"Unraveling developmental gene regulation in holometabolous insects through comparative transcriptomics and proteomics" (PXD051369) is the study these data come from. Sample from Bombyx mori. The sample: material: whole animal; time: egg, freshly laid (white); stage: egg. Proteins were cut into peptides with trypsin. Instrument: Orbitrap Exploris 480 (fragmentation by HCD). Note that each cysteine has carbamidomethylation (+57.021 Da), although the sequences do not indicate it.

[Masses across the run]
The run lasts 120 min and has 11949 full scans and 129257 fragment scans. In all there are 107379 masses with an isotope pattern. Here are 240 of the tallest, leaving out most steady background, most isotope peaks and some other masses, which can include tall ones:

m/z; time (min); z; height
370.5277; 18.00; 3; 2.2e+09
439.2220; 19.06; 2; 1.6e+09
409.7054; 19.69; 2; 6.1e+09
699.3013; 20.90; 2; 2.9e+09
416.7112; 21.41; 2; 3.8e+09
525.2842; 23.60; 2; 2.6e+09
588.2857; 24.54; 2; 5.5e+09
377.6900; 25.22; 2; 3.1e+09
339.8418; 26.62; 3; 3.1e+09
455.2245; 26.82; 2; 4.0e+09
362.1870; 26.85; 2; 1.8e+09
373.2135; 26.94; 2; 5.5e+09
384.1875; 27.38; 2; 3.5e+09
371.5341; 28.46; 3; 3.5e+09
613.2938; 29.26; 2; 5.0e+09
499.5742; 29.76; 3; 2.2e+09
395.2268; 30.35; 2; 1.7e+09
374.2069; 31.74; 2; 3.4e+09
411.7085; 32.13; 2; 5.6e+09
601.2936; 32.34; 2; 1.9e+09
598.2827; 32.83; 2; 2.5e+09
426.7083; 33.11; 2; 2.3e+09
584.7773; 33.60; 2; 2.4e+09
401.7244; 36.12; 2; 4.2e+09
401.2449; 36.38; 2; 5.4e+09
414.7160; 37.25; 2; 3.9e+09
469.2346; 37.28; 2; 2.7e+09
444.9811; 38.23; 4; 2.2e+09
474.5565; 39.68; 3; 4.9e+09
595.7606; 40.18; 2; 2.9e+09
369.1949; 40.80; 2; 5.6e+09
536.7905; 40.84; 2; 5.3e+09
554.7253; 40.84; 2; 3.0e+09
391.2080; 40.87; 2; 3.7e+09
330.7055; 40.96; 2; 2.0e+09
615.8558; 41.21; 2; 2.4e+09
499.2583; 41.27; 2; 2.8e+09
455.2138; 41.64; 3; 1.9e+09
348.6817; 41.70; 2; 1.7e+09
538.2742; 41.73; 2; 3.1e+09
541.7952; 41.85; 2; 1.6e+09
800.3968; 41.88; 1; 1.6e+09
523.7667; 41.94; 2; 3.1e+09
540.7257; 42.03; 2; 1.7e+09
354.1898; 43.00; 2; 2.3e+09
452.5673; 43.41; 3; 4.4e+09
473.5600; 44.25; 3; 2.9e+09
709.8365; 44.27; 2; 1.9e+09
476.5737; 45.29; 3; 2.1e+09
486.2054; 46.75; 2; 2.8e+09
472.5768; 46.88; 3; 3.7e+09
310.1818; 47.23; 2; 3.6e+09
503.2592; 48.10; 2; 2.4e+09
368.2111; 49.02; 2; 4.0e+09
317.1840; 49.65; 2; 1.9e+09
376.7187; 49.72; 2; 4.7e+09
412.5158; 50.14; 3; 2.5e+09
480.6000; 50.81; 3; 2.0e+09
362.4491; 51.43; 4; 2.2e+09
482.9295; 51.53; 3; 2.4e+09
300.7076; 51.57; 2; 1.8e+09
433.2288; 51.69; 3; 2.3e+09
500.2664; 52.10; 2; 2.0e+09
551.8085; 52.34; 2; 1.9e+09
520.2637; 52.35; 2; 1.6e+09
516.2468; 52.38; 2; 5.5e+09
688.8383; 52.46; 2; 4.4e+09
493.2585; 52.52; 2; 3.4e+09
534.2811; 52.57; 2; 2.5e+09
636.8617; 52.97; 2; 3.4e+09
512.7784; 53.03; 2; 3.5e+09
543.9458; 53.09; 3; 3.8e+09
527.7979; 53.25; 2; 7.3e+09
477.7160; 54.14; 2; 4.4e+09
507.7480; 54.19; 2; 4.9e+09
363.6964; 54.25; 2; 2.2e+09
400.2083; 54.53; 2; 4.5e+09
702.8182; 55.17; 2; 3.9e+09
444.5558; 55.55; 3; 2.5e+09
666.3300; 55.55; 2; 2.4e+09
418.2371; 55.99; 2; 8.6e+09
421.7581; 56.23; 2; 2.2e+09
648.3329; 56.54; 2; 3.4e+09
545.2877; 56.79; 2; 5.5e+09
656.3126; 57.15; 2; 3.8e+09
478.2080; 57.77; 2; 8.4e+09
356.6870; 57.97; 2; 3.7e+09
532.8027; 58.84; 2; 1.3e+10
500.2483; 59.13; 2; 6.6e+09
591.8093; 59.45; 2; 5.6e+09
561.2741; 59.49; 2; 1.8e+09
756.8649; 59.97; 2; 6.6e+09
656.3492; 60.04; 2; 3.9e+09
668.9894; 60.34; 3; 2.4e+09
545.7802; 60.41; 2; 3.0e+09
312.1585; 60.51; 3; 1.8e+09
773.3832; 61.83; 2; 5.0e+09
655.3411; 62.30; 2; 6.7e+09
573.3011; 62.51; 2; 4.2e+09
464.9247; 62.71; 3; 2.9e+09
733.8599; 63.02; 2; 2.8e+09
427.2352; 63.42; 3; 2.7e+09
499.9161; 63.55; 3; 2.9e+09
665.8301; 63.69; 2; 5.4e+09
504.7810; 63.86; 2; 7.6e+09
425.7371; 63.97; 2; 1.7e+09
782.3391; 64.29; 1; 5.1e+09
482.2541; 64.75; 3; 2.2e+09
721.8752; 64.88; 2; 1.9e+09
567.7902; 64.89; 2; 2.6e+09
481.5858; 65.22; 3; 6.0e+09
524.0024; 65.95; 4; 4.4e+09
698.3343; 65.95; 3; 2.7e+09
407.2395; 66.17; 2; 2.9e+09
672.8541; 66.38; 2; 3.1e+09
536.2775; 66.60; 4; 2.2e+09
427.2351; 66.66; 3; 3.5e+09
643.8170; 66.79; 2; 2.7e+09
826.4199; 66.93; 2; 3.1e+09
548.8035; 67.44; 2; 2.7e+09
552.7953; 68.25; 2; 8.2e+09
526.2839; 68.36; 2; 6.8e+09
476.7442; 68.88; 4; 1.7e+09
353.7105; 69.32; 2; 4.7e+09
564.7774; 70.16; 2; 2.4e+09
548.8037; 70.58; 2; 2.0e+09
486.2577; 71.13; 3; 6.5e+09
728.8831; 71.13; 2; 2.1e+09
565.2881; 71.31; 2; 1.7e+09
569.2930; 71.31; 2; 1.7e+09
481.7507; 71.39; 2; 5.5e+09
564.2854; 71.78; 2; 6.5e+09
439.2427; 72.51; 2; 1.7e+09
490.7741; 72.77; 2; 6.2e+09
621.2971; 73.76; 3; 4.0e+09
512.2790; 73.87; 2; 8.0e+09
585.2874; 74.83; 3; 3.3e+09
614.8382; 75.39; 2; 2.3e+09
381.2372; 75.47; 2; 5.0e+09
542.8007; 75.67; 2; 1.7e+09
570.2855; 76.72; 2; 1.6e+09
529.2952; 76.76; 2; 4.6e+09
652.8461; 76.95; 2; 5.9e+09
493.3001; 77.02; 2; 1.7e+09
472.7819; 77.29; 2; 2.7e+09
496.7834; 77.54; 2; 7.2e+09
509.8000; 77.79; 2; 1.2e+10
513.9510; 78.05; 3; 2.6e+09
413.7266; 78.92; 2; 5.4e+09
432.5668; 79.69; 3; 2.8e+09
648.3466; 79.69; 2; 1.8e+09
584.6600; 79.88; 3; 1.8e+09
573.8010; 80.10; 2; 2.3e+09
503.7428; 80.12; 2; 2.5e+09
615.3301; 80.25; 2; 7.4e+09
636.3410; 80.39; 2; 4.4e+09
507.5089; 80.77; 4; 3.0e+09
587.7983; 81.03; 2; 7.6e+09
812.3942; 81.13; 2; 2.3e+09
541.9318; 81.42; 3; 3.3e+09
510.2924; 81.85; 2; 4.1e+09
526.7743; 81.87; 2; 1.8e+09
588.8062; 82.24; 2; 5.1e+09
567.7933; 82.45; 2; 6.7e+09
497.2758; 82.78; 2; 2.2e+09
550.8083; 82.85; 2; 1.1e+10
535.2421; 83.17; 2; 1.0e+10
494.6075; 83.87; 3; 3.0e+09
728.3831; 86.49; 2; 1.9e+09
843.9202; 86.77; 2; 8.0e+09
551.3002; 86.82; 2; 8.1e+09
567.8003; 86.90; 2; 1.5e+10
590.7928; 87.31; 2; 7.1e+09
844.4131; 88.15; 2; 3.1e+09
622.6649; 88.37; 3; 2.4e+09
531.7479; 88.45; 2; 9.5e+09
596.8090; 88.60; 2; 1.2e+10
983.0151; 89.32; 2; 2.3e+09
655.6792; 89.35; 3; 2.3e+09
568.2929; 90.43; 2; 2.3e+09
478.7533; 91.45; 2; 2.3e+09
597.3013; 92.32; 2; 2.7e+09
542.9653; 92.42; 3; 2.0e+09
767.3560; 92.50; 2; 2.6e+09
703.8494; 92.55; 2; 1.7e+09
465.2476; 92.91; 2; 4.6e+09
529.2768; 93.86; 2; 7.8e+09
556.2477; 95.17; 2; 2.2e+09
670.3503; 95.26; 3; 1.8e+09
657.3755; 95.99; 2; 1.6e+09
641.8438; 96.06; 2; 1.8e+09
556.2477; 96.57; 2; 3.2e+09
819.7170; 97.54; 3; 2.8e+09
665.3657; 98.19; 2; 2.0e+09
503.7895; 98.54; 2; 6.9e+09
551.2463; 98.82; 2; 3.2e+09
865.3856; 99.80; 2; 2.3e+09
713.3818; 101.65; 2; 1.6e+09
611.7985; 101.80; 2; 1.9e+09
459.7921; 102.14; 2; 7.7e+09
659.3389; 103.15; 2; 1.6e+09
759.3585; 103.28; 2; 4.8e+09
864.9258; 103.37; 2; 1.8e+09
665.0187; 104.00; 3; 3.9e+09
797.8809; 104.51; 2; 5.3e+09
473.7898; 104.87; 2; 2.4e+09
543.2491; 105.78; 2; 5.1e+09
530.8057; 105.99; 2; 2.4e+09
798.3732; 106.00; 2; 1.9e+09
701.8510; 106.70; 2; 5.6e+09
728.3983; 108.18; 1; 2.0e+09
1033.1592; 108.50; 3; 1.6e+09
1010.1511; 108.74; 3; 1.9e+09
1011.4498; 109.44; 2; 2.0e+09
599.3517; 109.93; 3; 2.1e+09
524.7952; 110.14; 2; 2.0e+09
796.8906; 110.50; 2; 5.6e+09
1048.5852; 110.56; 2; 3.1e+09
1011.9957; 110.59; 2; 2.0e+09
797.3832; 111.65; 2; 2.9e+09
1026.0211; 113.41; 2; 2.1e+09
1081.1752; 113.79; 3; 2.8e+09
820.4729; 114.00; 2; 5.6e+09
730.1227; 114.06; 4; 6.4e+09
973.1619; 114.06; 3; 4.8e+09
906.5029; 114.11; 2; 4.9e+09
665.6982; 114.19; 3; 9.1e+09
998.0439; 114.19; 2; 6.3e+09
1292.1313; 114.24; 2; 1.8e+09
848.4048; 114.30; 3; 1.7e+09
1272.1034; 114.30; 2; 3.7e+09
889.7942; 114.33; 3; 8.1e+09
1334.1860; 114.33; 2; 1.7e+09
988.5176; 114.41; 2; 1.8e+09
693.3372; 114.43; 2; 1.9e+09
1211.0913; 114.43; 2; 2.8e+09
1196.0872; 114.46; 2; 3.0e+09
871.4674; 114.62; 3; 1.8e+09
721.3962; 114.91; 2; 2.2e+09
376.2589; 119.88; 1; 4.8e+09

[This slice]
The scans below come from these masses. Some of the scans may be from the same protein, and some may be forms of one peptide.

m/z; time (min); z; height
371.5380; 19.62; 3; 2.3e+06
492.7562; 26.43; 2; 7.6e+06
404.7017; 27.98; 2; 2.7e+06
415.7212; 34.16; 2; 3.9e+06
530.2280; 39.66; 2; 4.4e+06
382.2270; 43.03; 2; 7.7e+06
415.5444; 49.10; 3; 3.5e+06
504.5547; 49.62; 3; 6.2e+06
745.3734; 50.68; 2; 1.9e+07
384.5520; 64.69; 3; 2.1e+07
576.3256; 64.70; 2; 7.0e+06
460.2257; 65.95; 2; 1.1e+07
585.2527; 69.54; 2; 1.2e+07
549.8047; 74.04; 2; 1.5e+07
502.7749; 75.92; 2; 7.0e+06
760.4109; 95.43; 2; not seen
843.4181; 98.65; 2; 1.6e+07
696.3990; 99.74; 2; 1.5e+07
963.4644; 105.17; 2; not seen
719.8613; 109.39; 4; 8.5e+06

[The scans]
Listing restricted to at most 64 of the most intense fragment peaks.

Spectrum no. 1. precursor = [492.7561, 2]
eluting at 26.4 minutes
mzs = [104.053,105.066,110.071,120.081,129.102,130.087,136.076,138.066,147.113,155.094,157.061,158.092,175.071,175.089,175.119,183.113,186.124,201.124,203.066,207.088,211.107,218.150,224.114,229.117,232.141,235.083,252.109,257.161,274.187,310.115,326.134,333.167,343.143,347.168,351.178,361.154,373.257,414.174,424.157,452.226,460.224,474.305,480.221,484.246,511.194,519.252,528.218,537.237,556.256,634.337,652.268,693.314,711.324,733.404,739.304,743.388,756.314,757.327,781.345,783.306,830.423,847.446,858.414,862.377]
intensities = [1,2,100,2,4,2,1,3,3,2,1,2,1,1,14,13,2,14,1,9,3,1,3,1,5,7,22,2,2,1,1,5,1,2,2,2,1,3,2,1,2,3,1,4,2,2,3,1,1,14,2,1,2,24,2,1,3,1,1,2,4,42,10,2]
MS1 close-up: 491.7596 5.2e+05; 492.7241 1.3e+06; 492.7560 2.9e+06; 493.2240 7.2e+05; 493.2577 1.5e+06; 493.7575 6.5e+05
Explained peaks: 175.119 = y1 +R, 274.187 = y2 +V, 373.257 = y3 +V, 474.305 = y4 +T, 634.337 = y5 +C, 733.404 = y6 +V, 847.446 = y7 +N, 252.109 = b2 +HN, 351.178 = b3 +V, 711.324 = b6 +CTV, 158.092 = y1-NH3, 257.161 = y2-NH3, 830.423 = y7-NH3, 235.083 = b2-NH3, 333.167 = b3-H2O, 693.314 = b6-H2O, 224.114 = a2, 484.246 = p-NH3++, 183.113 = internal TV-H2O, 201.124 = internal TV, 343.143 = internal VCT-H2O, 361.154 = internal VCT, 460.224 = internal VCTV, 110.071 = imm. H
Assignment: HNVCTVVR
Conf.: 99%
Other candidates: n/a
From: Uncharacterized protein (A0A8R2QU40)

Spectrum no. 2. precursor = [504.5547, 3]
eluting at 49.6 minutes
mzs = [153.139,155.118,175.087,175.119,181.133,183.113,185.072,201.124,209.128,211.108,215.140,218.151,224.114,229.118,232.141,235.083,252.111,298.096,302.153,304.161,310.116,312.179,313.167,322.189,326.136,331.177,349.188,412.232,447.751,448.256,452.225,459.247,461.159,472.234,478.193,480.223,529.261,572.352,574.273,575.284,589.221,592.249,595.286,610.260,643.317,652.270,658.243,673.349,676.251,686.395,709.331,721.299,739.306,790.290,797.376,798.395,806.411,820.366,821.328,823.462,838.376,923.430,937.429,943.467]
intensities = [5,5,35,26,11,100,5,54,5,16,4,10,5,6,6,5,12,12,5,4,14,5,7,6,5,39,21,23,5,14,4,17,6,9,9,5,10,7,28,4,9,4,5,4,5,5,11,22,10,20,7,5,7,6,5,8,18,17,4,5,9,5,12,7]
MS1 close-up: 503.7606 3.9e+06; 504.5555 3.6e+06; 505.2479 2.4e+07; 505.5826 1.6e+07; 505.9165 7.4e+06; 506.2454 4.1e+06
Explained peaks: 175.119 = y1 +R, 312.179 = y2 +H, 459.247 = y3 +F, 574.273 = y4 +D, 673.349 = y5 +V, 923.430 = y7 +SY, 298.096 = b2 +HC, 461.159 = b3 +Y, 589.221 = b4 +Q, 676.251 = b5 +S, 658.243 = b5-H2O
Assignment: HCYQSYVDFHR
Conf.: 99%
Other candidates: n/a
From: Cytochrome c oxidase subunit (101739128, A0A8R2AN01)

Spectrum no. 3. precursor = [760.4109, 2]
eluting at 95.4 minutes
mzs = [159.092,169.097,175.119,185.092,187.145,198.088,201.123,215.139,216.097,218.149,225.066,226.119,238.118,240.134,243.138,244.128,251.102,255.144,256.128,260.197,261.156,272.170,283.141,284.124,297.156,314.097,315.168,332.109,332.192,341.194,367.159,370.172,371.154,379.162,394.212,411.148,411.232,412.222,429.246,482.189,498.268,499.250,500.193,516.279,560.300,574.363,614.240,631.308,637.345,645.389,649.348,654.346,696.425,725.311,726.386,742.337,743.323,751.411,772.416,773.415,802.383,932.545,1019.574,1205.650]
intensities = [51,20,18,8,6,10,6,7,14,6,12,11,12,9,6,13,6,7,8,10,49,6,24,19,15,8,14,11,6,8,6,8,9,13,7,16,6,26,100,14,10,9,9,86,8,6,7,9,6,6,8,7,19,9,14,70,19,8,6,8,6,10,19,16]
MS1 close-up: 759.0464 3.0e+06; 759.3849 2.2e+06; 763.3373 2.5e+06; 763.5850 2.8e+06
Explained peaks: 218.149 = y2 +AK, 574.363 = y6, 645.389 = y7 +A, 932.545 = y10 +SSI, 1019.574 = y11 +S, 1205.650 = y12 +W, 216.097 = b2 +QS, 315.168 = b3 +V, 201.123 = y2-NH3, 198.088 = b2-H2O, 297.156 = b3-H2O, 751.411 = p-H2O++, 159.092 = imm. W
Assignment: QSVWSSSIAATLAAK
Conf.: 99%
Other candidates: n/a
From: Dihydropteridine reductase (101742526, A0A8R2M6A5)

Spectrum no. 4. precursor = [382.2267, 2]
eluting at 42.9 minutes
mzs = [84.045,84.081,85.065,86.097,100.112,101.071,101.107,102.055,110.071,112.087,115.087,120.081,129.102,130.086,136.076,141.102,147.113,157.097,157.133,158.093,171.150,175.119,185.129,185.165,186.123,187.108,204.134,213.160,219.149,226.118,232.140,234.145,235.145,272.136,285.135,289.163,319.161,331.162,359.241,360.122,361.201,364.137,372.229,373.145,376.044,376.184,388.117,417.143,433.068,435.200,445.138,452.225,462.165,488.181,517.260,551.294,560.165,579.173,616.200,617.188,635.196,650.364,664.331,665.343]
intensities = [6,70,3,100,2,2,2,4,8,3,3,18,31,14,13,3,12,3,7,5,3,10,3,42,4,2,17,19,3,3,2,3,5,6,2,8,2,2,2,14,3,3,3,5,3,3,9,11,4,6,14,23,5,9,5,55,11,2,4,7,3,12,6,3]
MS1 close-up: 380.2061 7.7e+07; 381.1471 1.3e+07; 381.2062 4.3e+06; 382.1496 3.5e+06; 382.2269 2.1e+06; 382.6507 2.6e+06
Explained peaks: 175.119 = y1 +R, 232.140 = y2 +G, 289.163 = y3 +G, 452.225 = y4 +Y, 551.294 = y5 +V, 650.364 = y6 +V, 213.160 = b2 +IV, 158.093 = y1-NH3, 272.136 = y3-NH3, 435.200 = y4-NH3, 185.165 = a2, 86.097 = imm. L/I, 112.087 = imm. R-NH3, 136.076 = imm. Y
Assignment: IVVYGGR
Conf.: 99%
Other candidates: n/a
From: Dihydropteridine reductase (101742526, A0A8R2M6A5)

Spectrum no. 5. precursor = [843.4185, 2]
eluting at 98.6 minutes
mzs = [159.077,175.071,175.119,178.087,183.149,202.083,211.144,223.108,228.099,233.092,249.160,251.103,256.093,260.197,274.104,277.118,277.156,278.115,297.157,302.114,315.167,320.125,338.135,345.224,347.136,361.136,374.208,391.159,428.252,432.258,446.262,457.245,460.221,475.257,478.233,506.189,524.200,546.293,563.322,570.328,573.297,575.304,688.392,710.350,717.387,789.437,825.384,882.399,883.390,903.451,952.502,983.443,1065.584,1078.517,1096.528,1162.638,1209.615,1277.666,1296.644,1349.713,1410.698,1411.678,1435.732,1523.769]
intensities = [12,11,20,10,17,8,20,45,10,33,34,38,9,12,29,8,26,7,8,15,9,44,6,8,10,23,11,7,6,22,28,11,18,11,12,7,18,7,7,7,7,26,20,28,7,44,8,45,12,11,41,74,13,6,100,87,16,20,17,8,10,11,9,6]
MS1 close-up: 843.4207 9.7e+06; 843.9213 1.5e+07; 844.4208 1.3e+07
Explained peaks: 260.197 = y2 +IK, 446.262 = y4 +GE, 575.304 = y5 +E, 688.392 = y6 +I, 789.437 = y7 +T, 952.502 = y8 +Y, 1065.584 = y9 +L, 1162.638 = y10 +P, 1277.666 = y11 +D, 1435.732 = y13 +SA, 251.103 = b2 +YS, 338.135 = b3 +S, 524.200 = b5 +AD, 428.252 = y4-H2O, 233.092 = b2-H2O, 320.125 = b3-H2O, 391.159 = b4-H2O, 506.189 = b5-H2O, 223.108 = a2, 159.077 = internal SA, 175.071 = internal SS, 183.149 = internal PL-CO, 211.144 = internal PL, 256.093 = internal SAD-H2O, 274.104 = internal SAD, 361.136 = internal SSAD, 374.208 = internal PLY, 475.257 = internal PLYT, 717.387 = internal PLYTIE
Assignment: YSSADPLYTIEGEIK
Conf.: 99%
Other candidates: n/a
From: Tetratricopeptide SHNi-TPR domain-containing protein (A0A8R2ALJ9)
Likely interfering peptide: LYNSILTGDYDSAVR, 2+, precursor 843.92. Ions: 175.119 = y1, 277.156 = b2, 345.224 = y3, 432.258 = y4, 478.233 = b4, 710.350 = y6, 882.399 = y8, 983.443 = y9, 1096.528 = y10, 1209.615 = y11, 1296.644 = y12, 1410.698 = y13

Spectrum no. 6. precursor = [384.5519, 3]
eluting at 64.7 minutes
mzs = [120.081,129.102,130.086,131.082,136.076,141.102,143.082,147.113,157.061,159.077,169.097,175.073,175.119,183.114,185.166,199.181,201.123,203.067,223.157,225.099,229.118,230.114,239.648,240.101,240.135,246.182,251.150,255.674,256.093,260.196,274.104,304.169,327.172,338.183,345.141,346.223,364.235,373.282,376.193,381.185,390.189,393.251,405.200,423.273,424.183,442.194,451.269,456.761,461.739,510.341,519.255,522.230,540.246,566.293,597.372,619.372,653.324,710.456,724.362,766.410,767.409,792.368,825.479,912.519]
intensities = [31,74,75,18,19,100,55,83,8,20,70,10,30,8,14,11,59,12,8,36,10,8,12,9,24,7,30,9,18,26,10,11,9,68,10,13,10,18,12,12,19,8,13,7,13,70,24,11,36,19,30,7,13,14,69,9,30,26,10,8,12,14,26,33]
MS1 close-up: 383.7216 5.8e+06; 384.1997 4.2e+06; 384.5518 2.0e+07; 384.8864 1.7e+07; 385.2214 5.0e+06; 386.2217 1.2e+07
Explained peaks: 147.113 = y1 +K, 260.196 = y2 +I, 373.282 = y3 +L, 510.341 = y4 +H, 255.674 = y4++, 597.372 = y5 +S, 710.456 = y6 +I, 825.479 = y7 +D, 912.519 = y8 +S, 456.761 = y8++, 169.097 = b2 +PA, 240.135 = b3 +A, 442.194 = b5 +SD, 390.189 = b8++ +ISH, 129.102 = y1-H2O, 130.086 = y1-NH3, 424.183 = b5-H2O, 381.185 = b8-H2O++, 141.102 = a2, 131.082 = internal AS-CO, 143.082 = internal AA, 159.077 = internal AS, 175.073 = internal SD-CO, 183.114 = internal IS-H2O, 201.123 = internal IS, 203.067 = internal SD, 223.157 = internal HL-CO, 225.099 = internal SH, 229.118 = internal DI, 230.114 = internal AAS, 251.150 = internal HL, 256.093 = internal ASD-H2O, 274.104 = internal ASD, 338.183 = internal ISH, 345.141 = internal AASD, 364.235 = internal HLI, 451.269 = internal ISHL
Assignment: PAASDISHLIK
Conf.: 99%
Other candidates: n/a
From: Tetratricopeptide SHNi-TPR domain-containing protein (A0A8R2ALJ9)

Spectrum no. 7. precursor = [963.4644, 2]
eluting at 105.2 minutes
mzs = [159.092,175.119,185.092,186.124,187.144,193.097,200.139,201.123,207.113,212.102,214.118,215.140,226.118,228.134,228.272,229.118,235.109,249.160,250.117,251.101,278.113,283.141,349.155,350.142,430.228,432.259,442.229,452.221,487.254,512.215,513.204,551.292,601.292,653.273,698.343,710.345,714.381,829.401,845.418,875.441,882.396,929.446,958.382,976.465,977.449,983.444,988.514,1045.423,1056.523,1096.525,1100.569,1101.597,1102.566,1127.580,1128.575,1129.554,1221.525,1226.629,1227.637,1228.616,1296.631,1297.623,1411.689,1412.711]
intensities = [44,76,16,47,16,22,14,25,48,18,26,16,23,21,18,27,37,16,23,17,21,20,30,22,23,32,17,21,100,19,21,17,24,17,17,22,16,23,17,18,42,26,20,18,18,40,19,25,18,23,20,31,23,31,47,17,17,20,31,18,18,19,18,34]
Explained peaks: 487.254 = y4, 601.292 = y5 +N, 714.381 = y6 +L, 829.401 = y7 +D, 1056.523 = y9 +NI, 1127.580 = y10 +A, 1226.629 = y11 +V, 1412.711 = y12 +W, 845.418 = y14++ +NY, 235.109 = b2 +SF, 349.155 = b3 +N, 512.215 = b4 +Y, 698.343 = y12-NH3++, 207.113 = a2, 159.092 = imm. W, 1128.575 = y10 iso1, 1227.637 = y11 iso1
Assignment: SFNYWVANIDLNPNEK picked at isotope +2
Conf.: 90%
Other candidates: SFN(deam)YWVANIDLNPNEK picked at isotope +1 - 5%
From: Dihydropteridine reductase (101742526, A0A8R2M6A5)

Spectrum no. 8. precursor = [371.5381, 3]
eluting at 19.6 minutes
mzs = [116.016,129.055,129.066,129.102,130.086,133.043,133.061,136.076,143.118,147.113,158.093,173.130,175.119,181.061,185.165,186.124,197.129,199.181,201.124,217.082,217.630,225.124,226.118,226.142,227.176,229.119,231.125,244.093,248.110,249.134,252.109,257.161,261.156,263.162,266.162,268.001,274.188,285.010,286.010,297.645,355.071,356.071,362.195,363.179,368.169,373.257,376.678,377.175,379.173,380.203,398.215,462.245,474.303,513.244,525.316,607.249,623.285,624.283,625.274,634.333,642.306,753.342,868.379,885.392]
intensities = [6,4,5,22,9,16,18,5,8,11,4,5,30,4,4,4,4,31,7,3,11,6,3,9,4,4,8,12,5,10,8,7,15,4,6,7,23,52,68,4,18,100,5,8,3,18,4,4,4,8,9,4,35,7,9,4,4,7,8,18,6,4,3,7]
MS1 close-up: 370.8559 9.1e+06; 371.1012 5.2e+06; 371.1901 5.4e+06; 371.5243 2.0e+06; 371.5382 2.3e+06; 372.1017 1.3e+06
Against scan 1, the neutral mass is about 128.09 Da heavier. Shared peaks include scan 1's y1, y2, y3, y4 and y5. Moved by the same mass: scan 1's b2 to 380.203 (b3 here).
Explained peaks: 175.119 = y1 +R, 274.188 = y2 +V, 373.257 = y3 +V, 474.303 = y4 +T, 634.333 = y5 +C, 266.162 = b2 +KH, 380.203 = b3 +N, 158.093 = y1-NH3, 257.161 = y2-NH3, 249.134 = b2-NH3, 362.195 = b3-H2O, 363.179 = b3-NH3, 462.245 = b4-NH3, 133.043 = imm. C(cam)
Assignment: KHNVCTVVR
Conf.: 99%
Other candidates: n/a
From: Uncharacterized protein (A0A8R2QU40)

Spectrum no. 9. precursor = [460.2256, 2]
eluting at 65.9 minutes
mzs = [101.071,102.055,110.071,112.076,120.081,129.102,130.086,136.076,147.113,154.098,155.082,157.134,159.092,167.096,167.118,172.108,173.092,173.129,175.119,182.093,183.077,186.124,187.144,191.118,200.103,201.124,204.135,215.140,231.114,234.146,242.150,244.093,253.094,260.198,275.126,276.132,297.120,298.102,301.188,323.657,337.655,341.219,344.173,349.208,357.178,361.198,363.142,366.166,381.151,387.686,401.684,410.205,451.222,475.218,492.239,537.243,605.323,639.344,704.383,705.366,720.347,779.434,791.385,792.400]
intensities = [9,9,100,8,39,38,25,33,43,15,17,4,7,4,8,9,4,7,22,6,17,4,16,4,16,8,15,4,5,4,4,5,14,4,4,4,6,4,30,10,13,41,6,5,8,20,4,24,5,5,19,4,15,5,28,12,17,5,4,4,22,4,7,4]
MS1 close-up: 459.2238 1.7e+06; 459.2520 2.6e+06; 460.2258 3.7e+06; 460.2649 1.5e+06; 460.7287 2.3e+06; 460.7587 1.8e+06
Explained peaks: 175.119 = y1 +R, 361.198 = y2 +W, 492.239 = y3 +M, 605.323 = y4 +L, 720.347 = y5 +D, 791.385 = y6 +A, 200.103 = b2 +QA, 344.173 = y2-NH3, 387.686 = y6-NH3++, 182.093 = b2-H2O, 183.077 = b2-NH3, 297.120 = b3-H2O, 298.102 = b3-NH3, 410.205 = b4-H2O, 101.071 = a1, 172.108 = a2, 451.222 = p-H2O++, 159.092 = imm. W
Assignment: QADLMWR
Conf.: 99%
Other candidates: n/a
From: Dihydropteridine reductase (101742526, A0A8R2M6A5)

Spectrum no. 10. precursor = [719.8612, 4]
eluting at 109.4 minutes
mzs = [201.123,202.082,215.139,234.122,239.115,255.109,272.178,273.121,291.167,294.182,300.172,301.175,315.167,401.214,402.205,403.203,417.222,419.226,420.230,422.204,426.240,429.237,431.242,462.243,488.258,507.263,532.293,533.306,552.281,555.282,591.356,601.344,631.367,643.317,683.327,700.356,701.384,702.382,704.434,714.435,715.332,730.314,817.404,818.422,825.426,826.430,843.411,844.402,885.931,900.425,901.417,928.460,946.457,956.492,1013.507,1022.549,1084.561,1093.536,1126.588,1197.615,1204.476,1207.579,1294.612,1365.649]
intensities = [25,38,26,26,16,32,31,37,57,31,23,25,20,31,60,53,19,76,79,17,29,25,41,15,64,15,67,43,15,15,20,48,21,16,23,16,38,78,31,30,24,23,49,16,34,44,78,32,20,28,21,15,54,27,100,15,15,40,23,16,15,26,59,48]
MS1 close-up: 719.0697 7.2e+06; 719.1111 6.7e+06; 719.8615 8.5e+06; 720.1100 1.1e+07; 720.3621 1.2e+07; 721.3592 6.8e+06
Explained peaks: 294.182 = y2 +FK, 431.242 = y3 +H, 532.293 = y4 +T, 631.367 = y5 +V, 702.382 = y6 +A, 817.404 = y7 +D, 946.457 = y8 +E, 1093.536 = y9 +F, 1207.579 = y10 +N, 403.203 = y10+++, 1294.612 = y11 +S, 1365.649 = y12 +A, 683.327 = y12++, 552.281 = b5, 715.332 = b6 +Y, 843.411 = b7 +Q, 422.204 = b7++, 956.492 = b8 +I, 1013.507 = b9 +G, 507.263 = b9++, 1126.588 = b10 +L, 1197.615 = b11 +A, 928.460 = y8-H2O, 555.282 = b10-NH3++, 826.430 = b16-H2O++, 201.123 = internal SL, 202.082 = internal NS, 239.115 = internal TH, 255.109 = internal ANS-H2O, 273.121 = internal ANS, 315.167 = internal NSL
Assignment: IAETHYQIGLANSLASNFEDAVTHFK
Conf.: 99%
Other candidates: n/a
From: Tetratricopeptide SHNi-TPR domain-containing protein (A0A8R2ALJ9)
Likely interfering peptide: YYGGNEYIDEIEILAQNR, 3+, precursor 720.68. Ions: 417.222 = y3, 488.258 = y4, 601.344 = y5, 1204.476 = b10

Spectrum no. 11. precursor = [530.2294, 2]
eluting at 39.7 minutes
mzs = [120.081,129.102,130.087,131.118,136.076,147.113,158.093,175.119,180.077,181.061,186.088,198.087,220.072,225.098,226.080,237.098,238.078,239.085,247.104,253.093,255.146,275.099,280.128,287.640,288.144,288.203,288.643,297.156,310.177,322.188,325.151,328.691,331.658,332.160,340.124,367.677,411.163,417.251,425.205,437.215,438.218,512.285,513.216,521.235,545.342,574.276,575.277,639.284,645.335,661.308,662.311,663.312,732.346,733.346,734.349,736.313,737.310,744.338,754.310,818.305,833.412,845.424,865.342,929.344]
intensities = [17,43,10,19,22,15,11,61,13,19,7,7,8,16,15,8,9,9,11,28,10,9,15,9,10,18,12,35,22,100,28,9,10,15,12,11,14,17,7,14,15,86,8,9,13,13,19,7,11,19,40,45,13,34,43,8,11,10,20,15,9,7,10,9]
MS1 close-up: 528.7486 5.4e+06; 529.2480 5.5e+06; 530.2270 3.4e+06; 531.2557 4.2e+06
Explained peaks: 147.113 = y1 +K, 310.177 = y2 +Y, 425.205 = y3 +D, 818.305 = y6 +DMM(ox), 129.102 = y1-H2O, 130.087 = y1-NH3, 639.284 = y5-CH4SO, 754.310 = y6-CH4SO, 929.344 = y7-NH3, 136.076 = imm. Y
Assignment: IQDMM(ox)DYK
Conf.: 50%
Other candidates: IQDM(ox)MDYK - 40%
From: Tetratricopeptide SHNi-TPR domain-containing protein (A0A8R2ALJ9)

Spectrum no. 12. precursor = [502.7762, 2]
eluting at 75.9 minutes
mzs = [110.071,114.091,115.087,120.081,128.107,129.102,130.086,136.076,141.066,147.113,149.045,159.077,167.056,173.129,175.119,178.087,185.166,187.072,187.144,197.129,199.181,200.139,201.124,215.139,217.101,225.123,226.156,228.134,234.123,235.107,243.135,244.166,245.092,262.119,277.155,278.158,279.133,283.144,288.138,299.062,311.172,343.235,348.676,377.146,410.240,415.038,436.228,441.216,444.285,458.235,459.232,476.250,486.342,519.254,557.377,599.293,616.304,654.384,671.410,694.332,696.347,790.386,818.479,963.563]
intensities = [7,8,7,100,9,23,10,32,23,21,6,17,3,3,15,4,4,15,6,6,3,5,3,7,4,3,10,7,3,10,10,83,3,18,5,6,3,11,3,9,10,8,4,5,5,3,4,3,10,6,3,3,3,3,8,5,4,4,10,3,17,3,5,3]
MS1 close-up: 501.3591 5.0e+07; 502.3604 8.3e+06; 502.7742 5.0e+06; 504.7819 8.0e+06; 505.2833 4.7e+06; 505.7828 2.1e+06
Explained peaks: 147.113 = y1 +K, 244.166 = y2 +P, 343.235 = y3 +V, 444.285 = y4 +T, 671.410 = y6 +NI, 818.479 = y7 +F, 187.072 = b2 +AD, 129.102 = y1-H2O, 130.086 = y1-NH3, 226.156 = y2-H2O, 654.384 = y6-NH3, 159.077 = a2, 173.129 = internal TV-CO, 187.144 = internal IT-CO, 197.129 = internal VP, 200.139 = internal NI-CO, 201.124 = internal TV, 215.139 = internal IT, 228.134 = internal NI, 234.123 = internal FN-CO, 262.119 = internal FN, 377.146 = internal DFN, 476.250 = internal FNIT, 120.081 = imm. F
Assignment: ADFNITVPK
Conf.: 99%
Other candidates: n/a
From: Dihydropteridine reductase (101742526, A0A8R2M6A5)

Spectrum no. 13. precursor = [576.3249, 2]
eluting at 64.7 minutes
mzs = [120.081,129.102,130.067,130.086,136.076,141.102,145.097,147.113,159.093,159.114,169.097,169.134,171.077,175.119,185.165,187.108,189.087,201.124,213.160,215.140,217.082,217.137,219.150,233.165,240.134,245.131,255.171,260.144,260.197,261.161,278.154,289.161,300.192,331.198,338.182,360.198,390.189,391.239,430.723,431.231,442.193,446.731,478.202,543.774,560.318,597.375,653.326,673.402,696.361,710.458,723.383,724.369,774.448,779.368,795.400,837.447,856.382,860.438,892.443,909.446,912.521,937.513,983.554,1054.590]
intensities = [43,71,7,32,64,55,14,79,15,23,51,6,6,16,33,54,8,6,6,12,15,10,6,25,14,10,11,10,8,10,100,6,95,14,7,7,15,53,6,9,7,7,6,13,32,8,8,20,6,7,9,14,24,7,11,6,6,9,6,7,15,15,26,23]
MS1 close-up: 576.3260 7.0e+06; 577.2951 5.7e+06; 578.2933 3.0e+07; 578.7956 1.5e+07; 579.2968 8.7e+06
The same neutral mass as scan 6, at another charge and at about the same time. The peaks in common include scan 6's b3, b5, b8++, y1, y2, y5, y6 and y8.
Explained peaks: 147.113 = y1 +K, 260.197 = y2 +I, 597.375 = y5 +SHL, 710.458 = y6 +I, 912.521 = y8 +SD, 983.554 = y9 +A, 1054.590 = y10 +A, 169.097 = b2 +PA, 240.134 = b3 +A, 442.193 = b5 +SD, 779.368 = b8 +ISH, 390.189 = b8++, 446.731 = b9++ +L, 129.102 = y1-H2O, 130.086 = y1-NH3, 141.102 = a2, 338.182 = internal ISH
Assignment: PAASDISHLIK
Conf.: 99%
Other candidates: n/a
From: Tetratricopeptide SHNi-TPR domain-containing protein (A0A8R2ALJ9)

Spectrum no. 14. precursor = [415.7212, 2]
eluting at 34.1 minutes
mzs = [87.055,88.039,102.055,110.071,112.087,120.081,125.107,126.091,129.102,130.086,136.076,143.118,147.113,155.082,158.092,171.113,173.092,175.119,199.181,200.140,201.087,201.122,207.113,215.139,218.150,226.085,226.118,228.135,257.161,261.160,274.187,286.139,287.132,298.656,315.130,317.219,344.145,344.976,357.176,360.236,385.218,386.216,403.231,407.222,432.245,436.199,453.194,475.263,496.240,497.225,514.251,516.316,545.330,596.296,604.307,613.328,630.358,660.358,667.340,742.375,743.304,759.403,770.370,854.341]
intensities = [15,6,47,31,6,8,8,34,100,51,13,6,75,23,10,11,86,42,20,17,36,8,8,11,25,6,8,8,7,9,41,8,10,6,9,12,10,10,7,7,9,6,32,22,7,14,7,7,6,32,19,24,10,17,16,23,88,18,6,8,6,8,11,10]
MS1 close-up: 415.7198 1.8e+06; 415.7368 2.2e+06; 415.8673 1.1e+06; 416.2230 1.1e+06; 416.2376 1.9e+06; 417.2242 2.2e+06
Explained peaks: 175.119 = y1 +R, 274.187 = y2 +V, 403.231 = y3 +E, 516.316 = y4 +I, 630.358 = y5 +N, 759.403 = y6 +E, 201.087 = b2 +AE, 315.130 = b3 +N, 158.092 = y1-NH3, 257.161 = y2-NH3, 385.218 = y3-H2O, 613.328 = y5-NH3, 742.375 = y6-NH3, 173.092 = a2, 287.132 = a3, 357.176 = internal ENI, 87.055 = imm. N, 102.055 = imm. E, 112.087 = imm. R-NH3
Assignment: AENIEVR
Conf.: 99%
Other candidates: n/a
From: Uncharacterized protein (A0A8R2QU40)

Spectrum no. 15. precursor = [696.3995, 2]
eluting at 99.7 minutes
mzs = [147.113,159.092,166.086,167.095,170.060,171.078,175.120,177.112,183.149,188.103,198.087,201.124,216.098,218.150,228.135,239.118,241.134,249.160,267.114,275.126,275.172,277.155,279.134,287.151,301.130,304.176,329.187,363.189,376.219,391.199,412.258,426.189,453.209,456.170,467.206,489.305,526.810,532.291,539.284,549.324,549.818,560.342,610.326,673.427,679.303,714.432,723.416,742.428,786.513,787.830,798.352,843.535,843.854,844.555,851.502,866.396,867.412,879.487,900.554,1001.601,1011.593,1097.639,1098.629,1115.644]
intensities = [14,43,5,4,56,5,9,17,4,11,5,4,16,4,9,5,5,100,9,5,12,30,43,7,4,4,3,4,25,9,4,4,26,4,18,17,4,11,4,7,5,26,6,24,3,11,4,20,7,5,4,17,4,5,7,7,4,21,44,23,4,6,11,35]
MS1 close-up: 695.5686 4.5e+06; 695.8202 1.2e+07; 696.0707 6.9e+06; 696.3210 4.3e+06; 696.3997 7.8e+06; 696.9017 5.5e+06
Explained peaks: 147.113 = y1 +K, 218.150 = y2 +A, 275.172 = y3 +G, 376.219 = y4 +T, 489.305 = y5 +L, 560.342 = y6 +A, 673.427 = y7 +L, 786.513 = y8 +L, 843.535 = y9 +G, 900.554 = y10 +G, 1001.601 = y11 +T, 1115.644 = y12 +N, 277.155 = b2 +YL, 391.199 = b3 +N, 201.124 = y2-NH3, 1097.639 = y12-H2O, 549.324 = y12-H2O++, 549.818 = y12-NH3++, 249.160 = a2, 188.103 = internal NT-CO, 198.087 = internal NT-H2O, 216.098 = internal NT, 228.135 = internal LN
Assignment: YLNTGGLLALTGAK
Conf.: 99%
Other candidates: n/a
From: Dihydropteridine reductase (101742526, A0A8R2M6A5)

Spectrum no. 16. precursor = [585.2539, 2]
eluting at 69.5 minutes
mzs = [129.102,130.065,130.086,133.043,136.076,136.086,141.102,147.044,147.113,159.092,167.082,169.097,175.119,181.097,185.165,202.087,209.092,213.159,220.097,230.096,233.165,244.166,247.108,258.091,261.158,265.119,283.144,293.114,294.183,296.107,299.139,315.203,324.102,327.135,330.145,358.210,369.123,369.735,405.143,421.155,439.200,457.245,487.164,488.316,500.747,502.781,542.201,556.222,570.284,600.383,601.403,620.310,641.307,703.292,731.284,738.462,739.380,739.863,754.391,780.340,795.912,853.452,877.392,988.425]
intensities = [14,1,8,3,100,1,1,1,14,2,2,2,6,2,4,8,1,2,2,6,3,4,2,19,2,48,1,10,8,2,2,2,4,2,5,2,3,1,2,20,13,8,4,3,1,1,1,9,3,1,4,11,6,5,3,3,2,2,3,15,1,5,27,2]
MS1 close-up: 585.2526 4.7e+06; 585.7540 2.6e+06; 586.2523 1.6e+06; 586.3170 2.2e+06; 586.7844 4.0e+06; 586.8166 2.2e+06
Explained peaks: 147.113 = y1 +K, 294.183 = y2 +F, 457.245 = y3 +Y, 620.310 = y4 +Y, 780.340 = y5 +C, 877.392 = y6 +P, 439.200 = y6++, 293.114 = b2 +YE, 129.102 = y1-H2O, 130.086 = y1-NH3, 988.425 = y7-H2O, 265.119 = a2, 230.096 = internal PC-CO, 258.091 = internal PC, 296.107 = internal CY-CO, 299.139 = internal YY-CO, 324.102 = internal CY, 327.135 = internal YY, 421.155 = internal PCY, 487.164 = internal CYY, 731.284 = internal PCYYF, 133.043 = imm. C(cam), 136.076 = imm. Y
Assignment: YEPCYYFK
Conf.: 98%
Other candidates: n/a
From: Cytochrome c oxidase subunit (101739128, A0A8R2AN01)

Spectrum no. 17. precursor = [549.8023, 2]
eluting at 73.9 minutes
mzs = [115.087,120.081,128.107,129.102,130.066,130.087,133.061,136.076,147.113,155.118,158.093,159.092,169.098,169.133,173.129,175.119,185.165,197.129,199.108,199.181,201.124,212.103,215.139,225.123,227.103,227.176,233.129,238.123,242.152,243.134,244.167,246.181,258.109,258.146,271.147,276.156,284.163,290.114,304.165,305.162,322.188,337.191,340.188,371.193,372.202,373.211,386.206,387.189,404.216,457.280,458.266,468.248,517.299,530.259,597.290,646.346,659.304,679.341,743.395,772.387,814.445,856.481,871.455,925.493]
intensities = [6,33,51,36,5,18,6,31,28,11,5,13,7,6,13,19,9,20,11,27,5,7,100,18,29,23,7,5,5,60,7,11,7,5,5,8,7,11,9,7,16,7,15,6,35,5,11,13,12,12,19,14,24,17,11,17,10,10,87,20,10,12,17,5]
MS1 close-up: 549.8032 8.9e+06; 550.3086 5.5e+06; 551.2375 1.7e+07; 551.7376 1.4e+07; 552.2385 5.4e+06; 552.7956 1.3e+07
Explained peaks: 147.113 = y1 +K, 276.156 = y2 +E, 404.216 = y3 +Q, 517.299 = y4 +I, 646.346 = y5 +E, 743.395 = y6 +P, 372.202 = y6++, 856.481 = y7 +L, 243.134 = b2 +EL, 129.102 = y1-H2O, 130.087 = y1-NH3, 258.146 = y2-H2O, 386.206 = y3-H2O, 387.189 = y3-NH3, 225.123 = b2-H2O, 215.139 = a2, 199.108 = internal PE-CO, 227.103 = internal PE, 242.152 = internal IQ, 258.109 = internal QE, 340.188 = internal LPE, 371.193 = internal EIQ, 468.248 = internal PEIQ, 597.290 = internal PEIQE
Assignment: ELLPEIQEK
Conf.: 90%
Other candidates: n/a
From: Tetratricopeptide SHNi-TPR domain-containing protein (A0A8R2ALJ9)
Likely interfering peptide: LLVIEPEER, 2+, precursor 549.32. Ions: 175.119 = y1, 227.176 = b2, 304.165 = y2, 530.259 = y4, 659.304 = y5, 772.387 = y6, 871.455 = y7

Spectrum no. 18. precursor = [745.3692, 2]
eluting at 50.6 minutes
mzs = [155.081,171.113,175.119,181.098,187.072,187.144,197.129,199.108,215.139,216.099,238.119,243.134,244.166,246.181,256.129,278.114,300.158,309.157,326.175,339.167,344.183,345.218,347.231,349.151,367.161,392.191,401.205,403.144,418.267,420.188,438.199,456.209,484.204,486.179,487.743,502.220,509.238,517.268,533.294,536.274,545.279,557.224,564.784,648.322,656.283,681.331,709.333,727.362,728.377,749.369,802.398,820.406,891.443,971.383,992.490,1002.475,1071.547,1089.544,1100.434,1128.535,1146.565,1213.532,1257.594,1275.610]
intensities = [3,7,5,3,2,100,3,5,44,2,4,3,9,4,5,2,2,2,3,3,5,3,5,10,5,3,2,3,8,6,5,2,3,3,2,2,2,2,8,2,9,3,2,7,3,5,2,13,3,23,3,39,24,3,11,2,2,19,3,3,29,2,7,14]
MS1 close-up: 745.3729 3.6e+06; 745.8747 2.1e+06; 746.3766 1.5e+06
Explained peaks: 246.181 = y2 +VK, 347.231 = y3 +T, 418.267 = y4 +A, 533.294 = y5 +D, 648.322 = y6 +D, 749.369 = y7 +T, 820.406 = y8 +A, 891.443 = y9 +A, 992.490 = y10 +T, 1089.544 = y11 +P, 545.279 = y11++, 1146.565 = y12 +G, 1275.610 = y13 +E, 215.139 = b2 +TL, 344.183 = b3 +E, 401.205 = b4 +G, 802.398 = y8-H2O, 487.743 = y10-H2O++, 536.274 = y11-H2O++, 564.784 = y12-H2O++, 1257.594 = y13-H2O, 197.129 = b2-H2O, 326.175 = b3-H2O, 187.144 = a2, 155.081 = internal GP, 171.113 = internal PT-CO, 181.098 = internal PT-H2O, 187.072 = internal EG, 199.108 = internal PT, 238.119 = internal GPT-H2O, 243.134 = internal LE, 256.129 = internal GPT, 300.158 = internal LEG, 403.144 = internal ATDD
Assignment: TLEGPTAATDDATVK
Conf.: 90%
Other candidates: n/a
From: Tetratricopeptide SHNi-TPR domain-containing protein (A0A8R2ALJ9)

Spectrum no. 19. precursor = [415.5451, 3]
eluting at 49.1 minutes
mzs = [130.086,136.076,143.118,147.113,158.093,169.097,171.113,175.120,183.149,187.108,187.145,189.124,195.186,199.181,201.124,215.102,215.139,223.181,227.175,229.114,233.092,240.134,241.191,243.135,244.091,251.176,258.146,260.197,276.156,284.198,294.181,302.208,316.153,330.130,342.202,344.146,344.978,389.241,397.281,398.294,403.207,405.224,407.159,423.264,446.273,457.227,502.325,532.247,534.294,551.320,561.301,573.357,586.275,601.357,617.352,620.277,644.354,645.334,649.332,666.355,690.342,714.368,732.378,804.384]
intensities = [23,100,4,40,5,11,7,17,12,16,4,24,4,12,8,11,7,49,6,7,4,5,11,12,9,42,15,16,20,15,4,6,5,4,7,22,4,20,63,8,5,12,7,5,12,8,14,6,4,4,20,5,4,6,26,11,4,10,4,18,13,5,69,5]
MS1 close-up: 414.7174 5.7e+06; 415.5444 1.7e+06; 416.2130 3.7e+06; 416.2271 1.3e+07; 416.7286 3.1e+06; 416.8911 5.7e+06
Explained peaks: 147.113 = y1 +K, 294.181 = y2 +F, 644.354 = y5 +VNH, 804.384 = y6 +C, 130.086 = y1-NH3
Assignment: GALGAACVNHFK
Conf.: 70%
Other candidates: n/a
From: Dihydropteridine reductase (101742526, A0A8R2M6A5), if the peptide is right

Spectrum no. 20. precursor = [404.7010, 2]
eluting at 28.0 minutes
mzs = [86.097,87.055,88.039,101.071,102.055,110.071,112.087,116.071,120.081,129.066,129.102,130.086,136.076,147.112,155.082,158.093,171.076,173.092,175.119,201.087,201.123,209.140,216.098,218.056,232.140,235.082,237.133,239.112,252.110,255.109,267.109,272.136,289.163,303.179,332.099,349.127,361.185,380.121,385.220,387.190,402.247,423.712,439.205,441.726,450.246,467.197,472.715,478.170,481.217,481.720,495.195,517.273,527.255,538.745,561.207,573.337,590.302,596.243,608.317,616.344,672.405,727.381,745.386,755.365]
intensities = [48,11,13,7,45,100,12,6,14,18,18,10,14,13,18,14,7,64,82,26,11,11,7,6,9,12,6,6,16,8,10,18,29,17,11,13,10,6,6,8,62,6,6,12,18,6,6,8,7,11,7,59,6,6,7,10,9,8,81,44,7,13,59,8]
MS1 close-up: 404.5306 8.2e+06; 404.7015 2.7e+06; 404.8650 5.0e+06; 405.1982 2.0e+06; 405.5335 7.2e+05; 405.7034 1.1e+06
Explained peaks: 175.119 = y1 +R, 232.140 = y2 +G, 303.179 = y3 +A, 450.246 = y4 +F, 608.317 = y6 +GT, 201.087 = b2 +AE, 158.093 = y1-NH3, 590.302 = y6-H2O, 173.092 = a2, 102.055 = imm. E, 112.087 = imm. R-NH3, 120.081 = imm. F
Assignment: AEGTFAGR
Conf.: 99%
Other candidates: n/a
From: Cytochrome c oxidase subunit (101739128, A0A8R2AN01)
Likely interfering peptide: TNNHEVDLNR, 3+, precursor 404.53. Ions: 216.098 = b2, 289.163 = y2, 402.247 = y3, 467.197 = b4, 517.273 = y4, 596.243 = b5, 616.344 = y5, 745.386 = y6

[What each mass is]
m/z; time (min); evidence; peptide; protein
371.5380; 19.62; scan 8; KHNVCTVVR; Uncharacterized protein (A0A8R2QU40)
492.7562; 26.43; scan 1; HNVCTVVR; Uncharacterized protein (A0A8R2QU40)
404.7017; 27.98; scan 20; AEGTFAGR; Cytochrome c oxidase subunit (A0A8R2AN01)
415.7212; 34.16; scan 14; AENIEVR; Uncharacterized protein (A0A8R2QU40)
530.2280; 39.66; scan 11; IQDMM(ox)DYK (site uncertain); Tetratricopeptide SHNi-TPR domain-containing protein (A0A8R2ALJ9)
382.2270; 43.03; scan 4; IVVYGGR; Dihydropteridine reductase (A0A8R2M6A5)
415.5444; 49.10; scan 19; GALGAACVNHFK (uncertain); Dihydropteridine reductase (A0A8R2M6A5), if the peptide is right
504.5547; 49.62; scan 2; HCYQSYVDFHR; Cytochrome c oxidase subunit (A0A8R2AN01)
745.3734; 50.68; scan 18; TLEGPTAATDDATVK; Tetratricopeptide SHNi-TPR domain-containing protein (A0A8R2ALJ9)
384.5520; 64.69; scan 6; PAASDISHLIK; Tetratricopeptide SHNi-TPR domain-containing protein (A0A8R2ALJ9)
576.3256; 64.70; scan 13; PAASDISHLIK; Tetratricopeptide SHNi-TPR domain-containing protein (A0A8R2ALJ9)
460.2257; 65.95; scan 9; QADLMWR; Dihydropteridine reductase (A0A8R2M6A5)
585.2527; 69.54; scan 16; YEPCYYFK; Cytochrome c oxidase subunit (A0A8R2AN01)
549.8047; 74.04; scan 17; ELLPEIQEK; Tetratricopeptide SHNi-TPR domain-containing protein (A0A8R2ALJ9)
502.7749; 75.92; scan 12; ADFNITVPK; Dihydropteridine reductase (A0A8R2M6A5)
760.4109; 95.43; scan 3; QSVWSSSIAATLAAK; Dihydropteridine reductase (A0A8R2M6A5)
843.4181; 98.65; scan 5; YSSADPLYTIEGEIK; Tetratricopeptide SHNi-TPR domain-containing protein (A0A8R2ALJ9)
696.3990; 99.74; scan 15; YLNTGGLLALTGAK; Dihydropteridine reductase (A0A8R2M6A5)
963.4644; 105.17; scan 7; SFNYWVANIDLNPNEK picked at isotope +2; Dihydropteridine reductase (A0A8R2M6A5)
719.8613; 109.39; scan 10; IAETHYQIGLANSLASNFEDAVTHFK; Tetratricopeptide SHNi-TPR domain-containing protein (A0A8R2ALJ9)

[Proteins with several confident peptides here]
- Scans 1, 8 and 14: 3 peptides of Uncharacterized protein (A0A8R2QU40). These scans cover residues 40-48 and 61-67 of its 171 residues.
- Scans 2, 16 and 20: 3 peptides of Cytochrome c oxidase subunit (101739128, A0A8R2AN01). These scans cover residues 28-38, 47-54 and 74-81 of its 82 residues.
- Scans 3, 4, 7, 9, 12 and 15: 6 peptides of Dihydropteridine reductase (101742526, A0A8R2M6A5). These scans cover residues 6-12, 25-49 and 95-130 of its 234 residues. Scan 19 may belong here too.
- Scans 5, 6, 10, 11, 13, 17 and 18: 6 peptides of Tetratricopeptide SHNi-TPR domain-containing protein (A0A8R2ALJ9). These scans cover residues 259-284, 296-310, 312-326, 330-346 and 379-389 of its 408 residues.